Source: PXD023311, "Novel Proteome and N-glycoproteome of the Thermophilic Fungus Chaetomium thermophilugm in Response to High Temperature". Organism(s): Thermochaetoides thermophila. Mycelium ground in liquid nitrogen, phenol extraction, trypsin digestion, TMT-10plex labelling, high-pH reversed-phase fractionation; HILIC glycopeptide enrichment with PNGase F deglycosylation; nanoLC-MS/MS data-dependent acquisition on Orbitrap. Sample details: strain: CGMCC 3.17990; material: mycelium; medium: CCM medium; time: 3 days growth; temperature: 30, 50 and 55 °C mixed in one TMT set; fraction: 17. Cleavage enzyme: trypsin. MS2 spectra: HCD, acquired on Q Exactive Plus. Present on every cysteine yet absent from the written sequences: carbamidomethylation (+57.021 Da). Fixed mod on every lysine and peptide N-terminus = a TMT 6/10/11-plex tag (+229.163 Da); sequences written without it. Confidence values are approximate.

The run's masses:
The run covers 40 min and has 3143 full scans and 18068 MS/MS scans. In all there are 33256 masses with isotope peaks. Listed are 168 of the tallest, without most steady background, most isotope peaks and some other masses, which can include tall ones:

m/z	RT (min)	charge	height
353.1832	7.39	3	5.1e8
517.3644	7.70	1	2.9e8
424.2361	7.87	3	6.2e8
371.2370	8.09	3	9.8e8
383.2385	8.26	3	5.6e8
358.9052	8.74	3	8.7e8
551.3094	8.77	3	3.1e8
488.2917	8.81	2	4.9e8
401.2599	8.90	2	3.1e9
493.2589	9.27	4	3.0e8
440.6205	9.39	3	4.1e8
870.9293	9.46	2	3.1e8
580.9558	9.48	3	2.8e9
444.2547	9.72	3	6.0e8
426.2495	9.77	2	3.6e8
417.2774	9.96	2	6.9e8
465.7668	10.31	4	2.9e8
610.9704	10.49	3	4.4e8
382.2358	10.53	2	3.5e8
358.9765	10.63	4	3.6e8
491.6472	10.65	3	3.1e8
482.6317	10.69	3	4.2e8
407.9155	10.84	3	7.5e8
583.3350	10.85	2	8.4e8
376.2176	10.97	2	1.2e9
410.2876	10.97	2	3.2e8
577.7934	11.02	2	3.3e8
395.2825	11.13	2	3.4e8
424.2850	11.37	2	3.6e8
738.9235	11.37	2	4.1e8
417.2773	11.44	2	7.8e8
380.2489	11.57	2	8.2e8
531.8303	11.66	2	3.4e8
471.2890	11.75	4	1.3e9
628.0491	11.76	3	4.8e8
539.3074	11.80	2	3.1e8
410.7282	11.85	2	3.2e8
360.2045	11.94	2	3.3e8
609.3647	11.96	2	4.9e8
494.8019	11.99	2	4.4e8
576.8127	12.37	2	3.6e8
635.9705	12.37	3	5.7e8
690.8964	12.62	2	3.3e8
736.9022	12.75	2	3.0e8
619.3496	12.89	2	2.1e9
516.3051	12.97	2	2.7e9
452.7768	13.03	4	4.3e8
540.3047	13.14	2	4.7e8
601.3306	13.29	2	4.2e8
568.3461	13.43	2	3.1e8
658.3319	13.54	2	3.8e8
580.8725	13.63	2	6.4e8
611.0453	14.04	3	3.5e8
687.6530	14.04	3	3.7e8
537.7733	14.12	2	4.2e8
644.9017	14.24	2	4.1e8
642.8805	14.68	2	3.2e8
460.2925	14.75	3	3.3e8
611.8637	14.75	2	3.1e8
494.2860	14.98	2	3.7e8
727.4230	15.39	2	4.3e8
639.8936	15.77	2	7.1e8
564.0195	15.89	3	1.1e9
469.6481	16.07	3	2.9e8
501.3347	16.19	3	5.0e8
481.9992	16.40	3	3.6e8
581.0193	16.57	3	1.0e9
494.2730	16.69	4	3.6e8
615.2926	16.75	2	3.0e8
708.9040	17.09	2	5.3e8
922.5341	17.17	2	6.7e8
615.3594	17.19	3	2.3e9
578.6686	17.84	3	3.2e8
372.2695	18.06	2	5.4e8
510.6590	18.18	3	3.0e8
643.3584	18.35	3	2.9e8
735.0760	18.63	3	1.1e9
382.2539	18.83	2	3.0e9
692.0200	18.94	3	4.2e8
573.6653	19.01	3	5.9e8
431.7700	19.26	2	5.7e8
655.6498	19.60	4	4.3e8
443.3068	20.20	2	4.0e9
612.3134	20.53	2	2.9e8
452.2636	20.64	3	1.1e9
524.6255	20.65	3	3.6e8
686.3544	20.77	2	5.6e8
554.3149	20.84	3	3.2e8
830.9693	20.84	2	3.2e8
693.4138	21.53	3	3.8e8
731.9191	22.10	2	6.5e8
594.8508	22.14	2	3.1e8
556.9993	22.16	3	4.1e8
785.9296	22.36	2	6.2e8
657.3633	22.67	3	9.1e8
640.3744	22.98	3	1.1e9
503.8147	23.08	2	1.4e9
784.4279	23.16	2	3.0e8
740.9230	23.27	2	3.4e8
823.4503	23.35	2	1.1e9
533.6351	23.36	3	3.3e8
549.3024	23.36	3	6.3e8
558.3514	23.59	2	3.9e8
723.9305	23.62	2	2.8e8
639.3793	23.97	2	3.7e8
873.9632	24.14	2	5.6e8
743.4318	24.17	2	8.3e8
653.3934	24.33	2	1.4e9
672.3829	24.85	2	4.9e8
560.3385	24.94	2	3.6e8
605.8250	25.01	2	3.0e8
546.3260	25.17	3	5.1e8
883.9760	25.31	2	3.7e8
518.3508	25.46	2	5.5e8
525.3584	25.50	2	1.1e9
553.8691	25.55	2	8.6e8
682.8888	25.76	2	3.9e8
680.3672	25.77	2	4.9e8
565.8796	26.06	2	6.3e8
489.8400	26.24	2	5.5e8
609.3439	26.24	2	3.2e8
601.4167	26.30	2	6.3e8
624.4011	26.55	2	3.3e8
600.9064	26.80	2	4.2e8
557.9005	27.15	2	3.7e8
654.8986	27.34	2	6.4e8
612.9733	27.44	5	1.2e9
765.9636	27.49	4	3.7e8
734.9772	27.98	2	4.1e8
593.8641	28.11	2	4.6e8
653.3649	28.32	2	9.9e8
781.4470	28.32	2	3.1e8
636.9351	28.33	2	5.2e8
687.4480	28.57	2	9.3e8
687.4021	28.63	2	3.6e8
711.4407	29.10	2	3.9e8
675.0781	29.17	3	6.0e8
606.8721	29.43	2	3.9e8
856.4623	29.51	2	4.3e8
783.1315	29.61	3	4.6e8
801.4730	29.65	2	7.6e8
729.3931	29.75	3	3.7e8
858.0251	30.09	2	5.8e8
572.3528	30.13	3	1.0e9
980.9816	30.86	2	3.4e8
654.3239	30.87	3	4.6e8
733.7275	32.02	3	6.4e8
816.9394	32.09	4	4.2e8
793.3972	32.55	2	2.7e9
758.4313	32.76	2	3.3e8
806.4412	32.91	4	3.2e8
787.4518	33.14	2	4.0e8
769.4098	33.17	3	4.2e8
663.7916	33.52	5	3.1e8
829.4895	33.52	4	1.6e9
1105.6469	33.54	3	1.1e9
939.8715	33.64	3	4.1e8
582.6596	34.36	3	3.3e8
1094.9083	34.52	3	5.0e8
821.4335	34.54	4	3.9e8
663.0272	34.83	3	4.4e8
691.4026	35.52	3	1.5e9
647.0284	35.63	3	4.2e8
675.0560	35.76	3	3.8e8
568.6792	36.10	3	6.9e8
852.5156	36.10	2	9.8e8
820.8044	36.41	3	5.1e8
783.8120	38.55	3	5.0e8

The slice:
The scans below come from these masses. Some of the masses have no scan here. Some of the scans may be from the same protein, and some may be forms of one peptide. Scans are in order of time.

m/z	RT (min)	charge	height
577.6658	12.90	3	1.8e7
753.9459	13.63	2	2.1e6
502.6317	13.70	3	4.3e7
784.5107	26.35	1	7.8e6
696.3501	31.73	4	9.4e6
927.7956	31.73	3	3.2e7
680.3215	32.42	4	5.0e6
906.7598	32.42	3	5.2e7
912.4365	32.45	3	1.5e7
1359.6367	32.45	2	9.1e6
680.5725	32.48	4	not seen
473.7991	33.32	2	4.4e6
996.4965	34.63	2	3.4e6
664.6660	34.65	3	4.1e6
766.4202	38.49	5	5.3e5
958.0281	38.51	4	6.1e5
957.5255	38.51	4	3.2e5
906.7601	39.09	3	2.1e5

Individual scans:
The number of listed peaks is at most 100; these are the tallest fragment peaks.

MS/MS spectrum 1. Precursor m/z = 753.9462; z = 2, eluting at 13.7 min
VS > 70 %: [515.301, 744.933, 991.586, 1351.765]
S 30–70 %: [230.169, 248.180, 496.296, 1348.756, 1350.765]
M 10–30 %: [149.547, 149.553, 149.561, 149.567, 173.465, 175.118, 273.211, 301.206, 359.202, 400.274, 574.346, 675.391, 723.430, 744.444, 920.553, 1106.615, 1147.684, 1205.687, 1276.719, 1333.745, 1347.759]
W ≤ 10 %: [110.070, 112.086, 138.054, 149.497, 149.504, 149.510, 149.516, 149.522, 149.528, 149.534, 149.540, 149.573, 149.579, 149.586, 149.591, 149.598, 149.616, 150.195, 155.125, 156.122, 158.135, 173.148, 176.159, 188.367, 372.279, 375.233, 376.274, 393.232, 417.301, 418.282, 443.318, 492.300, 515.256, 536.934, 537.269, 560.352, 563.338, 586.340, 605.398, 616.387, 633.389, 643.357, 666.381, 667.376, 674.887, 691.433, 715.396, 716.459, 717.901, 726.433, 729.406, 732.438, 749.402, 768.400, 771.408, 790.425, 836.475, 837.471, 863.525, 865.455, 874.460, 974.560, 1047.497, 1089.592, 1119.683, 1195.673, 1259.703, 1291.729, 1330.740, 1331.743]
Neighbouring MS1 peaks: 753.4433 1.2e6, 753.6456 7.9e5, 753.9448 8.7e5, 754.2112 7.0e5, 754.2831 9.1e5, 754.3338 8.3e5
Match: AVDAGFKPSR as its M+1 isotope (99%)
Protein: DUF7871 domain-containing protein (CTHT_0044590, G0S953, Chaetomium thermophilum)
Assignments:
ion	m/z
parent-17^2	744.933
y7	991.586
b3	515.301
tag ion	230.169
y7^2	496.296
b1	301.206
y8	1106.615
y9	1205.687
parent-18^2	744.444
b2	400.274
y1	175.118
y3	359.202
y6	920.553
b7	1147.684
b7^2	574.346
a1	273.211
y7-17	974.560
a2	372.279
b4	586.340
b6	790.425
AGFK internal	633.389
y4	716.459
y8-17	1089.592
b5	643.357
b9^2	666.381
R-17 immonium	112.086
a7	1119.683
y5	863.525

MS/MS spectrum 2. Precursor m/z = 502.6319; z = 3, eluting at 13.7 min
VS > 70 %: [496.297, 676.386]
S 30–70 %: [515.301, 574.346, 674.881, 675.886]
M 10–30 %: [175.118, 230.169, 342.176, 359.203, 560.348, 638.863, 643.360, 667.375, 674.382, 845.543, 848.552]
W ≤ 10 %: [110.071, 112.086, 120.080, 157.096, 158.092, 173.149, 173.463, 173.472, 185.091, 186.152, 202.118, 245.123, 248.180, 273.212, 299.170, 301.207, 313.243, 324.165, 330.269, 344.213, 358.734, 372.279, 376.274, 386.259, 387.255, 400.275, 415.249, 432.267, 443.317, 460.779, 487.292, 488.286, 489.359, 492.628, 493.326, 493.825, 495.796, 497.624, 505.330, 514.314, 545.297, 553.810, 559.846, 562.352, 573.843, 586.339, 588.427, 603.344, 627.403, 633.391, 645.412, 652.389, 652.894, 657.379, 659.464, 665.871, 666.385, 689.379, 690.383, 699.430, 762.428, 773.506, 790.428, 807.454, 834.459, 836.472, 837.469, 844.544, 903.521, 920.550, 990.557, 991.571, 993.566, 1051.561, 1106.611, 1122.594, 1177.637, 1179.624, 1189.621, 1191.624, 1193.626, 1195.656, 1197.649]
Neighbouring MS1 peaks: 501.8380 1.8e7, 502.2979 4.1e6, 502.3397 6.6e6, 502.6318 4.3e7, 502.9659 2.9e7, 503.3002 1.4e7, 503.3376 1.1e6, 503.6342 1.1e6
Match: AVDAGFKPSR (99%)
Protein: DUF7871 domain-containing protein (CTHT_0044590, G0S953, Chaetomium thermophilum)
Assignments:
ion	m/z
y7^2	496.297
b3	515.301
b7^2	574.346
tag ion	230.169
y3-17	342.176
y1	175.118
b5	643.360
y3	359.203
b9^2	666.385
y9^2	603.344
b1	301.207
F immonium	120.080
AGFK internal	633.391
b2	400.275
b6	790.428
y8^2	553.810
y8	1106.611
a1	273.212
y7-18^2	487.292
y4-17	699.430
y2-17	245.123
y6	920.550
a6	762.428
GFK internal	562.352
b4	586.339
R-17 immonium	112.086
y6^2	460.779
FK internal	505.330
PS internal	185.091
b9-18^2	657.379
y4^2	358.734
a2	372.279
y1-17	158.092
y8-17^2	545.297
y5^2	432.267
y6-17	903.521
PS-28 internal	157.096

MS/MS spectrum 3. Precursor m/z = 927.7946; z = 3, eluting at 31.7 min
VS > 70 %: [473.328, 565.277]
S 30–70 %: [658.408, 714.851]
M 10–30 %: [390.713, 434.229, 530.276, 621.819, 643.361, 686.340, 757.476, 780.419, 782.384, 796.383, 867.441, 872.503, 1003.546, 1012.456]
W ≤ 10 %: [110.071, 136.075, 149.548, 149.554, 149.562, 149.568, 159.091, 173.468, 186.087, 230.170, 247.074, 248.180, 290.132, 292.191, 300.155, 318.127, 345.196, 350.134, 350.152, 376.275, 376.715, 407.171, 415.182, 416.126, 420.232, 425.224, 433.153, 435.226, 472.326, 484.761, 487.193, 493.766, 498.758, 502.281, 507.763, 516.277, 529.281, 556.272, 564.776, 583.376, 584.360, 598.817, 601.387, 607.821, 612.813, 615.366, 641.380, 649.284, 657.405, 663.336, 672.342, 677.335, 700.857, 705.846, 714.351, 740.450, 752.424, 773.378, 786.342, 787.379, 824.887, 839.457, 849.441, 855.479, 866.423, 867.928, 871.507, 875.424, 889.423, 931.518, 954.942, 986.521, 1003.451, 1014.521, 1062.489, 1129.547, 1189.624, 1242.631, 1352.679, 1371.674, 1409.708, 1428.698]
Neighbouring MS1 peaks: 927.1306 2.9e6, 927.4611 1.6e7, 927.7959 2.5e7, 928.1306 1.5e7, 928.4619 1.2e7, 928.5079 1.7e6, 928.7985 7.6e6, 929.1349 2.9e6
Match: DGQLHSFDLEGYWMDVGQPK as its M+1 isotope (99%)
Protein: Mannose-1-phosphate guanyltransferase (CTHT_0042260, G0SAH0, Chaetomium thermophilum)
Assignments:
ion	m/z
y2	473.328
b8^2	565.277
b11^2	714.851
y4	658.408
b10^2	686.340
b4	643.361
y6	872.503
b12^2	796.383
y7	1003.546
b9^2	621.819
y5	757.476
b5	780.419
b3	530.276
b6^2	434.229
b5^2	390.713
b15^2	1012.456
y1	376.275
tag ion	230.170
W immonium	159.091
y8	1189.624
b8	1129.547
H immonium	110.071
b8-18^2	556.272
y3-17	584.360
b11-18^2	705.846
b6-18^2	425.224
a4	615.366
b7-18^2	498.758
b7^2	507.763
a5	752.424
y3	601.387
b10-18^2	677.335
y13-17^2	875.424
b13^2	889.423
WMD internal	433.153
b1	345.196
y4-17	641.380
Y immonium	136.075
b7	1014.521
y3-18	583.376
b9	1242.631
HSFD internal	487.193
b10	1371.674
b14^2	954.942
y10	1409.708
SFD internal	350.134
b12-18^2	787.379
y7-17^2	493.766
b9-18^2	612.813
y7-17	986.521
y6-17	855.479
y5-17	740.450
b11	1428.698
LEG internal	300.155
GYW internal	407.171
b15-18^2	1003.451
WM-28 internal	290.132
GQ internal	186.087
MD internal	247.074
b6-18	849.441
DLEG internal	415.182
YW internal	350.152
y9	1352.679
WM internal	318.127

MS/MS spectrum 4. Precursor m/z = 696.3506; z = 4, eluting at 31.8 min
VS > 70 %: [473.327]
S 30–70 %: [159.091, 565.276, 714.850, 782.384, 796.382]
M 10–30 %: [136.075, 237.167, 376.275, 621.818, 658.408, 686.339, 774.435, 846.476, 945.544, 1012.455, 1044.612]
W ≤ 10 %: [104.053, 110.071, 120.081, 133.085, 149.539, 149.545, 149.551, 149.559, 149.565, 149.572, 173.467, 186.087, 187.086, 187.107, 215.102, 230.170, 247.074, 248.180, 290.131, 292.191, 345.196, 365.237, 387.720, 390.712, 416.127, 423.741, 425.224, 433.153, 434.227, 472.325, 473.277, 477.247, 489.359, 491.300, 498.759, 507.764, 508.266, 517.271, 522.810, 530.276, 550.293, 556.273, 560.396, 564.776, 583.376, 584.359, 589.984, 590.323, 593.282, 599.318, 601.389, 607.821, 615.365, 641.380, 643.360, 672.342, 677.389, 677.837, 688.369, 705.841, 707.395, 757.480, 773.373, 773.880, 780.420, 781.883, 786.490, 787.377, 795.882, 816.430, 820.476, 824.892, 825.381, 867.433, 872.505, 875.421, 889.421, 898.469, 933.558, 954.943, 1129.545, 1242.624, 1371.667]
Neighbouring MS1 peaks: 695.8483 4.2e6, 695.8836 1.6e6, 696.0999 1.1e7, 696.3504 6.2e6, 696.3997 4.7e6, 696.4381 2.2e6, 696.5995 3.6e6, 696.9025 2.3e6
Match: DGQLHSFDLEGYWMDVGQPK as its M+2 isotope (99%)
Protein: Mannose-1-phosphate guanyltransferase (CTHT_0042260, G0SAH0, Chaetomium thermophilum)
Assignments:
ion	m/z
y2	473.327
b11^2	714.850
b12^2	796.382
b8^2	565.276
W immonium	159.091
y4	658.408
y1	376.275
b10^2	686.339
Y immonium	136.075
b9^2	621.818
b15^2	1012.455
y2^2	237.167
tag ion	230.170
b5	780.420
b13^2	889.421
b4	643.360
y4-17	641.380
WMD internal	433.153
y6	872.505
H immonium	110.071
y13-17^2	875.421
DV-28 internal	187.107
b6^2	434.227
b8	1129.545
y5	757.480
y3-17	584.359
MD internal	247.074
M immonium	104.053
GQ internal	186.087
b3	530.276
b5^2	390.712
y3	601.389
F immonium	120.081
DV internal	215.102
b11-18^2	705.841
b12-18^2	787.377
y3-18	583.376
b6-18^2	425.224
b10	1371.667
b9	1242.624
b14^2	954.943
b7-18^2	498.759
a4	615.365
b7^2 13C	508.266
b7^2	507.764
b8-18^2	556.273
b1	345.196

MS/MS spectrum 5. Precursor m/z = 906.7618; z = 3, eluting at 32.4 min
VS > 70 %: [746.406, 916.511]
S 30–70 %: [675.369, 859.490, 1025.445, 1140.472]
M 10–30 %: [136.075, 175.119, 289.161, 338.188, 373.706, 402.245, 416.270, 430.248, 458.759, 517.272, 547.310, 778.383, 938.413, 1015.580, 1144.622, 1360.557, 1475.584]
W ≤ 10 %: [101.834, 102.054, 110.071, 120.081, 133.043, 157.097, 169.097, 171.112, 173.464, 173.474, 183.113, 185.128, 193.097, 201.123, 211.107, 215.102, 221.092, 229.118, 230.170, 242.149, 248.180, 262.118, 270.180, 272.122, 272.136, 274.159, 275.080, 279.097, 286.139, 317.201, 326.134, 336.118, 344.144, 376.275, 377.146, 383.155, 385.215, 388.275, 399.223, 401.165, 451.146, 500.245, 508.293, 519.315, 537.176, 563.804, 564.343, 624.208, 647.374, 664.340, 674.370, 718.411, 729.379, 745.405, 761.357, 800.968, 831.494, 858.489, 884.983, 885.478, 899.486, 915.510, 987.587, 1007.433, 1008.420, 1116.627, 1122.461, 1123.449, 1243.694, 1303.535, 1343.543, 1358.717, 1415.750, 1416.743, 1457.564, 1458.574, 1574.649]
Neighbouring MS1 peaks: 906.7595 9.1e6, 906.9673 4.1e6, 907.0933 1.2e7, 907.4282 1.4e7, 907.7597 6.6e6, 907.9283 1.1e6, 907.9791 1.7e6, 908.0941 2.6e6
Match: SVMQALGVEVDGYDSCNFDINR (99%)
Protein: Carboxypeptidase (CTHT_0026440, G0S6J5, Chaetomium thermophilum)
Assignments:
ion	m/z
b5	746.406
b7	916.511
b6	859.490
b4	675.369
y8	1025.445
y9	1140.472
y3	402.245
b8	1015.580
y11	1360.557
b3	547.310
b9	1144.622
y4	517.272
y2	289.161
y6	778.383
y12	1475.584
y7	938.413
Y immonium	136.075
y1	175.119
b2	416.270
y5	664.340
GV internal	157.097
a5	718.411
y10	1303.535
tag ion	230.170
GVE internal	286.139
VE internal	229.118
VE-28 internal	201.123
y2-17	272.136
a6	831.494
b11	1358.717
a4	647.374
b10	1243.694
y9-17	1123.449
EVD-18 internal	326.134
VE-18 internal	211.107
a8	987.587
b1	317.201
DGYD internal	451.146
ALG internal	242.149
GY-28 internal	193.097
y12-18 13C	1458.574
y8-17	1008.420
y6-17	761.357
b7-17	899.486
DGY internal	336.118
F immonium	120.081
y9-18	1122.461
y13	1574.649
GY internal	221.092
LGVE internal	399.223
EVD internal	344.144
a2	388.275
YD internal	279.097
y4-17	500.245
CN internal	275.080
b5-17	729.379
a9	1116.627
y12-18	1457.564
a3	519.315
b12 13C	1416.743
b12	1415.750
VD internal	215.102
NFD internal	377.146
VDG internal	272.122
LG internal	171.112
y8-18	1007.433
y3-17	385.215
LGV internal	270.180
NF internal	262.118
CNFD internal	537.176
E immonium	102.054
AL internal	185.128
EVDG internal	401.165
C(cam) immonium	133.043

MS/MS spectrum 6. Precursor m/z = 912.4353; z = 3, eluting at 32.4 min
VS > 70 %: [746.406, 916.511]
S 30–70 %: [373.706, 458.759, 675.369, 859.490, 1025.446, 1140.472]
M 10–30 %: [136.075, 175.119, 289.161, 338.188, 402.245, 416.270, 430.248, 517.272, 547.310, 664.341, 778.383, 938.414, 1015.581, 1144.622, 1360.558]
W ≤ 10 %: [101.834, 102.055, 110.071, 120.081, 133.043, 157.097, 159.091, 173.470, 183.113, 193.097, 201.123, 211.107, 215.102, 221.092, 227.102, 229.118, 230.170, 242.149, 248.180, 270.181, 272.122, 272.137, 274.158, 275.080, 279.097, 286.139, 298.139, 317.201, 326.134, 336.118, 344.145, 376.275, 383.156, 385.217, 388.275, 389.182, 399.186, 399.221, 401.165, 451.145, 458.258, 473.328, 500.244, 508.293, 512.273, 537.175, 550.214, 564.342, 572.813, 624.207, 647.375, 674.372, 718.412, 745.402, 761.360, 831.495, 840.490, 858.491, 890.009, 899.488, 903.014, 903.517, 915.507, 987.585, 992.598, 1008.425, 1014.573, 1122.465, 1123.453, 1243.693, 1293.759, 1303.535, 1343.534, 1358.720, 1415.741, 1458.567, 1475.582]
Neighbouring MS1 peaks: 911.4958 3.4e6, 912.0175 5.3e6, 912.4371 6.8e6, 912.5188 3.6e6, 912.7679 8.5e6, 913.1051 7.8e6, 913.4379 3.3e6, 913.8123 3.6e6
Match: SVM[+15.9949]QALGVEVDGYDSCNFDINR as its M+1 isotope (90%)
Protein: Carboxypeptidase (CTHT_0026440, G0S6J5, Chaetomium thermophilum)
Assignments:
ion	m/z
y8	1025.446
y9	1140.472
y3	402.245
y4	517.272
y2	289.161
y11	1360.558
y6	778.383
Y immonium	136.075
y7	938.414
y1	175.119
y5	664.341
b2	416.270
tag ion	230.170
y12	1475.582
GVE internal	286.139
y10	1303.535
EVD-18 internal	326.134
y9-17	1123.453
y2-17	272.137
DGYD internal	451.145
DGY internal	336.118
LGVE internal	399.221
b1	317.201
ALG internal	242.149
EVD internal	344.145
E immonium	102.055
y8-17	1008.425
y4-17	500.244
CNFD internal	537.175
EVDG internal	401.165
F immonium	120.081
y9-18	1122.465
y11-17	1343.534
y12-17	1458.567
VDG internal	272.122
a2	388.275
y6-17	761.360
y3-17	385.217
C(cam) immonium	133.043
LGV internal	270.181

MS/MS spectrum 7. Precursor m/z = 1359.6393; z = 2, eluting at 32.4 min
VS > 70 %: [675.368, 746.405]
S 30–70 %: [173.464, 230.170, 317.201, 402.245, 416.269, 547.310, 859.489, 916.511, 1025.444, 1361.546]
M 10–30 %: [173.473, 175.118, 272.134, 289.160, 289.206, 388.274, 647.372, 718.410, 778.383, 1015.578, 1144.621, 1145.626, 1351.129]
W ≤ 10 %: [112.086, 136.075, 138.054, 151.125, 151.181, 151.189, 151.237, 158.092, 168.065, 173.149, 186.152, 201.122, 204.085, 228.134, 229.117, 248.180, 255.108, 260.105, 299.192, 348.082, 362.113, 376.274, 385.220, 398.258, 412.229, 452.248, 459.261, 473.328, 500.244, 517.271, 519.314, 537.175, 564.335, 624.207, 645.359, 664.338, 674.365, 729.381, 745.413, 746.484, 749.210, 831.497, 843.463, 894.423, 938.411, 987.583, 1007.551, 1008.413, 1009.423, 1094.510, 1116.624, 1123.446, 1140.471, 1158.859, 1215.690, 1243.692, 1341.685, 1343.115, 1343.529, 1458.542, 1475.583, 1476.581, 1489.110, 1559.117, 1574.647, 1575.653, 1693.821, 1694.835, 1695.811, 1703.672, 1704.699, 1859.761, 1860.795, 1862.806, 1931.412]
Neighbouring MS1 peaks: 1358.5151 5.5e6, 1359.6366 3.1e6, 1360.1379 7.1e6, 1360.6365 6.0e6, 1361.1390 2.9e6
The same neutral mass as scan 5, at another charge and at about the same time. Shared peaks include that scan's y4, y5, y6, y7, y8, y9, y12 and y13.
Match: SVMQALGVEVDGYDSCNFDINR (99%)
Protein: Carboxypeptidase (CTHT_0026440, G0S6J5, Chaetomium thermophilum)
Assignments:
ion	m/z
b5	746.405
b4	675.368
b2	416.269
y3	402.245
b3	547.310
y8	1025.444
b6	859.489
b1	317.201
b7	916.511
tag ion	230.170
b8	1015.578
y1	175.118
a2	388.274
a5	718.410
b9 13C	1145.626
a4	647.372
parent-17^2	1351.129
b9	1144.621
a1	289.206
y2-17	272.134
y2	289.160
y6	778.383
a3	519.314
a6	831.497
y9	1140.471
y4	517.271
y5	664.338
a8	987.583
b10	1243.692
b2-18	398.258
b14 13C	1694.835
y12 13C	1476.581
y7	938.411
y12	1475.583
y4-17	500.244
y13	1574.647
y8-17	1008.413
MQ internal	260.105
y12-17	1458.542
y11-17	1343.529
b11-17	1341.685
IN internal	228.134
b5-17	729.381
y3-17	385.220
y9-17	1123.446
y1-17	158.092
b14	1693.821
CNFD internal	537.175
a9	1116.624
Y immonium	136.075
a10	1215.690
R-17 immonium	112.086
VE internal	229.117
SCN internal	362.113
VE-28 internal	201.122

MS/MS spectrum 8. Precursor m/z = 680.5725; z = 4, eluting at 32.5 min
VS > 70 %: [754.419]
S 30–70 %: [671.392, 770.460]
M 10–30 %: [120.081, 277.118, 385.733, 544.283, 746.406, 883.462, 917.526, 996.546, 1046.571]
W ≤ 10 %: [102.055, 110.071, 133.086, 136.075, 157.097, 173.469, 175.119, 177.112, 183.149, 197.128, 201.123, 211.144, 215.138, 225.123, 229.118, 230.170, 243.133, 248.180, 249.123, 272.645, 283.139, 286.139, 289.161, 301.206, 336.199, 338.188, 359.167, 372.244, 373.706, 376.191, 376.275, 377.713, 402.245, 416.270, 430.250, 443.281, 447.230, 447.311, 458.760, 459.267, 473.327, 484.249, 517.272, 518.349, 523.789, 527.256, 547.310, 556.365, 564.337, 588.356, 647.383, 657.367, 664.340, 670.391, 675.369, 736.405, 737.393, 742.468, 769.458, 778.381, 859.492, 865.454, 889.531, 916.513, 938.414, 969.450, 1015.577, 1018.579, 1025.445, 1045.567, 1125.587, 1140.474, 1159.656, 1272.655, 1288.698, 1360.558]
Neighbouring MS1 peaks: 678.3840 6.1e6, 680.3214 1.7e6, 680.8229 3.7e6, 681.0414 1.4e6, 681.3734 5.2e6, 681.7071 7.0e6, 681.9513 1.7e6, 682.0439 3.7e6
Match: SVMQALGVEVDGYDSCNFDINR as its M+1 isotope (99%)
Protein: Carboxypeptidase (CTHT_0026440, G0S6J5, Chaetomium thermophilum)
Assignments:
ion	m/z
F immonium	120.081
b5	746.406
b4	675.369
b7	916.513
b3	547.310
y4	517.272
Y immonium	136.075
y3	402.245
y5	664.340
y6	778.381
y8	1025.445
y9	1140.474
tag ion	230.170
b6	859.492
b2	416.270
y1	175.119
y7	938.414
E immonium	102.055
y2	289.161
b8	1015.577
y11	1360.558

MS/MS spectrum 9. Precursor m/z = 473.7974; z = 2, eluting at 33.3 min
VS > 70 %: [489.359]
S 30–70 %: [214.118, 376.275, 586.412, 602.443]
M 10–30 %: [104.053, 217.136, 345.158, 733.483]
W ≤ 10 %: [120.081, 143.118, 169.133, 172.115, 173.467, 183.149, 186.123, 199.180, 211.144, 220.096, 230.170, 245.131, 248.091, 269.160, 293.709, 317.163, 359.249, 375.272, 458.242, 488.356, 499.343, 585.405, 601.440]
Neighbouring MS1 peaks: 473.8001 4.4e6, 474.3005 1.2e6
Match: no reliable match

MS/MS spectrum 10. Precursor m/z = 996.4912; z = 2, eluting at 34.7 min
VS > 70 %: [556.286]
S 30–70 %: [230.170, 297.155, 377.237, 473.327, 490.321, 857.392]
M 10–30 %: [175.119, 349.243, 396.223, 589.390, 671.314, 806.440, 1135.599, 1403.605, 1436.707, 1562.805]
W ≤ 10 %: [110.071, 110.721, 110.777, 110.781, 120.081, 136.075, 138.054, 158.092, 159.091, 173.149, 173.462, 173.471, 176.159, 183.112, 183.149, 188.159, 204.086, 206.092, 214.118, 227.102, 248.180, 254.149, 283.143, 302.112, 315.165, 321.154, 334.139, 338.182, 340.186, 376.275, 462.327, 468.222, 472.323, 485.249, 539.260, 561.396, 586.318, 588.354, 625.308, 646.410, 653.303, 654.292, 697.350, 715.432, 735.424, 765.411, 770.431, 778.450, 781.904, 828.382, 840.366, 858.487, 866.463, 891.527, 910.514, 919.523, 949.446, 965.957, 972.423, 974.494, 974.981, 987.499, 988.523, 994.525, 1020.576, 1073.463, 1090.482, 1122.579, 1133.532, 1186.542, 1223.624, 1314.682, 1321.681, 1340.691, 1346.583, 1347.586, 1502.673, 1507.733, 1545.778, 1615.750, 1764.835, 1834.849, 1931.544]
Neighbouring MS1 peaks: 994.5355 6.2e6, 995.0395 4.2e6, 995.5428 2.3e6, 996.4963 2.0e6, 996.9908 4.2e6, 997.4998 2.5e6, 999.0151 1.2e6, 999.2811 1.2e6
Match: FLVGCITDWN[+0.9840]AFYR (99%)
Protein: Methyltransferase-like protein (CTHT_0072220, G0SFV0, Chaetomium thermophilum)
Assignments:
ion	m/z
y4	556.286
y6	857.392
b2	490.321
b1	377.237
tag ion	230.170
b8	1135.599
b3	589.390
y5	671.314
y1	175.119
b5	806.440
b10	1436.707
a1	349.243
y11	1403.605
b6	919.523
y2-17	321.154
a2	462.327
b4	646.410
F immonium	120.081
y8	1073.463
a5	778.450
y12	1502.673
y13	1615.750
b7	1020.576
Y immonium	136.075
a3	561.396
y5-17	654.292
y3-17	468.222
W immonium	159.091
y4-17	539.260
y10 13C	1347.586
y3	485.249
b9	1321.681
y2	338.182
b11	1507.733
y6-17	840.366
parent-18^2	987.499
y1-17	158.092
y9	1186.542
a6	891.527
y10	1346.583
y7	972.423
N[+0.9840]AF internal	334.139
DW internal	302.112

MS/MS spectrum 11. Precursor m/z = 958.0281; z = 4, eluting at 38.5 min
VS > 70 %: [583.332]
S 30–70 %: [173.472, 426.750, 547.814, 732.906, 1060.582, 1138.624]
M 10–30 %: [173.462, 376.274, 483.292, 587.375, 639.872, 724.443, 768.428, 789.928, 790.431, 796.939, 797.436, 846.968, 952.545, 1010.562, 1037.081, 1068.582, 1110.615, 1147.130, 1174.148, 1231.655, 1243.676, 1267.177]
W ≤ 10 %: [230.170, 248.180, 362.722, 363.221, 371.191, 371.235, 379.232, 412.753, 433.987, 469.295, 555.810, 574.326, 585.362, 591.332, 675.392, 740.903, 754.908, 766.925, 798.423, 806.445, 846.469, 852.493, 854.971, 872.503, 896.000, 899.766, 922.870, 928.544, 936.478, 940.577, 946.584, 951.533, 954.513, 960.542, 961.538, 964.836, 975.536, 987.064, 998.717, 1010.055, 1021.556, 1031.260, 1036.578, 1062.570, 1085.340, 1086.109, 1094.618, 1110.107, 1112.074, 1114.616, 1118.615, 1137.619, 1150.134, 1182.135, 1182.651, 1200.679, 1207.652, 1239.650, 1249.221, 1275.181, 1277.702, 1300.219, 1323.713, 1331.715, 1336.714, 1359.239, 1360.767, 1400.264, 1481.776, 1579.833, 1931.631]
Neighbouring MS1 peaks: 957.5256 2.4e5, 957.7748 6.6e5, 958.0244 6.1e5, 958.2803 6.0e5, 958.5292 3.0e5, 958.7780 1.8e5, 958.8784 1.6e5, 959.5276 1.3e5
Match: MILHQIEALADAGVTDIVLAVNYRPEIM[+15.9949]EK as its M+2 isotope (99%)
Protein: Mannose-1-phosphate guanyltransferase (CTHT_0042260, G0SAH0, Chaetomium thermophilum)
Assignments:
ion	m/z
b8^2	583.332
b7^2	547.814
b5^2	426.750
b11^2	732.906
b18^2	1060.582
b9^2	639.872
b13^2 13C	797.436
b13^2	796.939
b4	724.443
b3	587.375
y1	376.274
b6^2	483.292
y16-64^2 13C	1037.081
y16^2	1068.582
b12^2	768.428
b14^2 13C	846.968
y20^2	1239.650
b16^2	954.513
b5	852.493
y28^3	1118.615
b10^2	675.392
y21^2	1275.181
tag ion	230.170
QIE internal	371.191
y22^2	1331.715
y20-64^2	1207.652
b4^2 13C	363.221
y14-64^2	928.544
y16-64^2	1036.578
y19^2	1182.135
y14^2	960.542
b26^3	1021.556
b14^2	846.469
b4^2	362.722
b7	1094.618
y14-18^2	951.533
y7^2	574.326
y18-18^2	1137.619

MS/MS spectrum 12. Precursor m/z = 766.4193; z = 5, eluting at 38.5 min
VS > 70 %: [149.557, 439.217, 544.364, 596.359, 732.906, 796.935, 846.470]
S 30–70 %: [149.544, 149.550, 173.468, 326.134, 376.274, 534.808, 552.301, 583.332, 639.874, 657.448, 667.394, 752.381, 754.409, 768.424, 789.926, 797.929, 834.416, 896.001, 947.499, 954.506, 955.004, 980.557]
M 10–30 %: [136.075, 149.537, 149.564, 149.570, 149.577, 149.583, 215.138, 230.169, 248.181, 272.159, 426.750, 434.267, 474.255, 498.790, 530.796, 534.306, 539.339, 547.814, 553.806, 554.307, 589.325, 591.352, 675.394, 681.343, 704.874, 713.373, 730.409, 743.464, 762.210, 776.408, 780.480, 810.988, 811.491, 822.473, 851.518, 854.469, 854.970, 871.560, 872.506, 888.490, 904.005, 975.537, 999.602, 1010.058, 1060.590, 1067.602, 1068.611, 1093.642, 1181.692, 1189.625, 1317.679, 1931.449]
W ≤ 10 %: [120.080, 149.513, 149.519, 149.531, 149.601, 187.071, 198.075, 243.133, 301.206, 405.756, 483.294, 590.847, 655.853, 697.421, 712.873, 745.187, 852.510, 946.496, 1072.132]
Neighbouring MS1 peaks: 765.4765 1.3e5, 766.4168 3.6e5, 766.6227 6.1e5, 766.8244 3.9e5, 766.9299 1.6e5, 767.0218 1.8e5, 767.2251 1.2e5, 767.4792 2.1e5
Match: MILHQIEALADAGVTDIVLAVNYRPEIM[+15.9949]EK as its M+1 isotope (99%)
Protein: Mannose-1-phosphate guanyltransferase (CTHT_0042260, G0SAH0, Chaetomium thermophilum)
Assignments:
ion	m/z
b13^2	796.935
b14^2	846.470
b11^2	732.906
y1	376.274
b8^2	583.332
b16^2 13C	955.004
y11^2	797.929
b12^2	768.424
b16^2	954.506
b9^2	639.874
b18^2	1060.590
b10^2	675.394
tag ion	230.169
y12^2 13C	854.970
y12-64^2	822.473
b7^2	547.814
y13^2	904.005
y12^2	854.469
Y immonium	136.075
b5^2	426.750
y9^2 13C	713.373
y8^2	655.853
b6^2	483.294
y9^2	712.873

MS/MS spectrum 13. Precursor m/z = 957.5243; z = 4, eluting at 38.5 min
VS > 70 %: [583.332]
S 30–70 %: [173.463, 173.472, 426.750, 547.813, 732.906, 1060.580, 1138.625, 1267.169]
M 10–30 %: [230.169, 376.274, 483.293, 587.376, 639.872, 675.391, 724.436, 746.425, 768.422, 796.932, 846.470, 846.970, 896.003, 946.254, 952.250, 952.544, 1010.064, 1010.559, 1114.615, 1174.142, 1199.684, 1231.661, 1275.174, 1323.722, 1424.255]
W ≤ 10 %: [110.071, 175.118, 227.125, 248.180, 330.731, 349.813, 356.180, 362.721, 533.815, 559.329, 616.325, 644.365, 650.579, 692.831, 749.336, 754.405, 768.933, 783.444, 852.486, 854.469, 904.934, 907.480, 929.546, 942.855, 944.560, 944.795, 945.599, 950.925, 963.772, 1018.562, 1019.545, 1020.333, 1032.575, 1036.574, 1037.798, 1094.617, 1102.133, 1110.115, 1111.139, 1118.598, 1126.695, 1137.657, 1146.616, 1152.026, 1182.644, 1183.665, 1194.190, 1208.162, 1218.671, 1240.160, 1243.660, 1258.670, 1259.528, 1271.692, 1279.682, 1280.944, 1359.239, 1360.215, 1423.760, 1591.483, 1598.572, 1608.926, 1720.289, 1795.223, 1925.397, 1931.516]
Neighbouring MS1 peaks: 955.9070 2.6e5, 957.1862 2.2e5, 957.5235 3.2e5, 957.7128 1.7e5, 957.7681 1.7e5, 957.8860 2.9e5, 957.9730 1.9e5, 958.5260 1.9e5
Match: MILHQIEALADAGVTDIVLAVNYRPEIM[+15.9949]EK (99%)
Protein: Mannose-1-phosphate guanyltransferase (CTHT_0042260, G0SAH0, Chaetomium thermophilum)
Assignments:
ion	m/z
b8^2	583.332
b5^2	426.750
b18^2	1060.580
b7^2	547.813
b11^2	732.906
b9^2	639.872
y1	376.274
b14^2 13C	846.970
b6^2	483.293
b4	724.436
b3	587.376
b10^2	675.391
b12^2	768.422
b14^2	846.470
y21^2	1275.174
tag ion	230.169
b13^2	796.932
b7	1094.617
y18^2	1146.616
y28^3	1118.598
H immonium	110.071
b5	852.486
y12^2	854.469
b4^2	362.721

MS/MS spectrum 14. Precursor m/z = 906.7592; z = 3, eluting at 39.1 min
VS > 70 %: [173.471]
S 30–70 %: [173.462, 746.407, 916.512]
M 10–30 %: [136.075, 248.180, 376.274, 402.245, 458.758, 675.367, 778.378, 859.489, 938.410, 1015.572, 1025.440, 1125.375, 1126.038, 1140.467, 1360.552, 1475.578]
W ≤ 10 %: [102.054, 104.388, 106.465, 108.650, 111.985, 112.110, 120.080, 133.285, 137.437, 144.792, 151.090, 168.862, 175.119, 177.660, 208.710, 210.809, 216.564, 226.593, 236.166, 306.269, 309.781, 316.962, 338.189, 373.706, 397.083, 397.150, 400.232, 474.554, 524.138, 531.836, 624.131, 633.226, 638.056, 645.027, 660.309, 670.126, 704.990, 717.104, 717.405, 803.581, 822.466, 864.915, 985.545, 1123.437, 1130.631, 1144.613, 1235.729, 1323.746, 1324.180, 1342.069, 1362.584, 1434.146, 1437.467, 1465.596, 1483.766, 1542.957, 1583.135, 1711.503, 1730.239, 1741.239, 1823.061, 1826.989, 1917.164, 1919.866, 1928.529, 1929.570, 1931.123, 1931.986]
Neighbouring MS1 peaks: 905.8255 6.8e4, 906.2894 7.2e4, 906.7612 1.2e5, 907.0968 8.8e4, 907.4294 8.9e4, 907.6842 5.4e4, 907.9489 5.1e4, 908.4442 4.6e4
The same precursor as scan 5, but 7 min later. The peaks in common include that scan's y1, y3, y6, y7, y8, y9, y11 and y12.
Match: SVMQALGVEVDGYDSCNFDINR (99%)
Protein: Carboxypeptidase (CTHT_0026440, G0S6J5, Chaetomium thermophilum)
Assignments:
ion	m/z
b7	916.512
b5	746.407
y8	1025.440
y9	1140.467
b4	675.367
y7	938.410
y11	1360.552
b6	859.489
y6	778.378
y12	1475.578
Y immonium	136.075
b8	1015.572
y3	402.245
b9	1144.613
y9-17	1123.437
y1	175.119
E immonium	102.054
F immonium	120.080

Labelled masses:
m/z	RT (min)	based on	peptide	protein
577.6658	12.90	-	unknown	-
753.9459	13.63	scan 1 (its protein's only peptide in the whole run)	AVDAGFKPSR as its M+1 isotope	DUF7871 domain-containing protein (G0S953) (rests on one peptide)
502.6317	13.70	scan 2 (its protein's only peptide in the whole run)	AVDAGFKPSR	DUF7871 domain-containing protein (G0S953) (rests on one peptide)
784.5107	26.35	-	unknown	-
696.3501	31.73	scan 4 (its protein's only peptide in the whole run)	DGQLHSFDLEGYWMDVGQPK as its M+2 isotope	Mannose-1-phosphate guanyltransferase (G0SAH0) (rests on one peptide)
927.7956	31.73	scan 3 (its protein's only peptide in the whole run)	DGQLHSFDLEGYWMDVGQPK as its M+1 isotope	Mannose-1-phosphate guanyltransferase (G0SAH0) (rests on one peptide)
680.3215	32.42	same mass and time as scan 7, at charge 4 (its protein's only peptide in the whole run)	SVMQALGVEVDGYDSCNFDINR	Carboxypeptidase (G0S6J5) (rests on one peptide)
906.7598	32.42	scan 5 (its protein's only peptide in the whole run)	SVMQALGVEVDGYDSCNFDINR	Carboxypeptidase (G0S6J5) (rests on one peptide)
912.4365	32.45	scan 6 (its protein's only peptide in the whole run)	SVM[+15.9949]QALGVEVDGYDSCNFDINR as its M+1 isotope	Carboxypeptidase (G0S6J5) (rests on one peptide)
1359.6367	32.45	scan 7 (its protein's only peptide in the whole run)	SVMQALGVEVDGYDSCNFDINR	Carboxypeptidase (G0S6J5) (rests on one peptide)
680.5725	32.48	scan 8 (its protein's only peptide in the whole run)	SVMQALGVEVDGYDSCNFDINR as its M+1 isotope	Carboxypeptidase (G0S6J5) (rests on one peptide)
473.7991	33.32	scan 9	unknown	-
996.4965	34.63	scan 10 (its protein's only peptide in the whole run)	FLVGCITDWN[+0.9840]AFYR	Methyltransferase-like protein (G0SFV0) (rests on one peptide)
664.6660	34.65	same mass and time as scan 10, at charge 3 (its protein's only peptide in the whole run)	FLVGCITDWN[+0.9840]AFYR	Methyltransferase-like protein (G0SFV0) (rests on one peptide)
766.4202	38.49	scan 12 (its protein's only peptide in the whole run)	MILHQIEALADAGVTDIVLAVNYRPEIM[+15.9949]EK as its M+1 isotope	Mannose-1-phosphate guanyltransferase (G0SAH0) (rests on one peptide)
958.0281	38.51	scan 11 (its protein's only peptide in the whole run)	MILHQIEALADAGVTDIVLAVNYRPEIM[+15.9949]EK as its M+2 isotope	Mannose-1-phosphate guanyltransferase (G0SAH0) (rests on one peptide)
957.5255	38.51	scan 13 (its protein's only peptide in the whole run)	MILHQIEALADAGVTDIVLAVNYRPEIM[+15.9949]EK	Mannose-1-phosphate guanyltransferase (G0SAH0) (rests on one peptide)
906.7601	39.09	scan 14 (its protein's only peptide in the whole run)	SVMQALGVEVDGYDSCNFDINR	Carboxypeptidase (G0S6J5) (rests on one peptide)

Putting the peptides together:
- Scans 3, 4, 11, 12 and 13: 2 peptides of Mannose-1-phosphate guanyltransferase (CTHT_0042260, G0SAH0, Chaetomium thermophilum). These scans cover residues 33-62 and 205-224 of its 364 residues.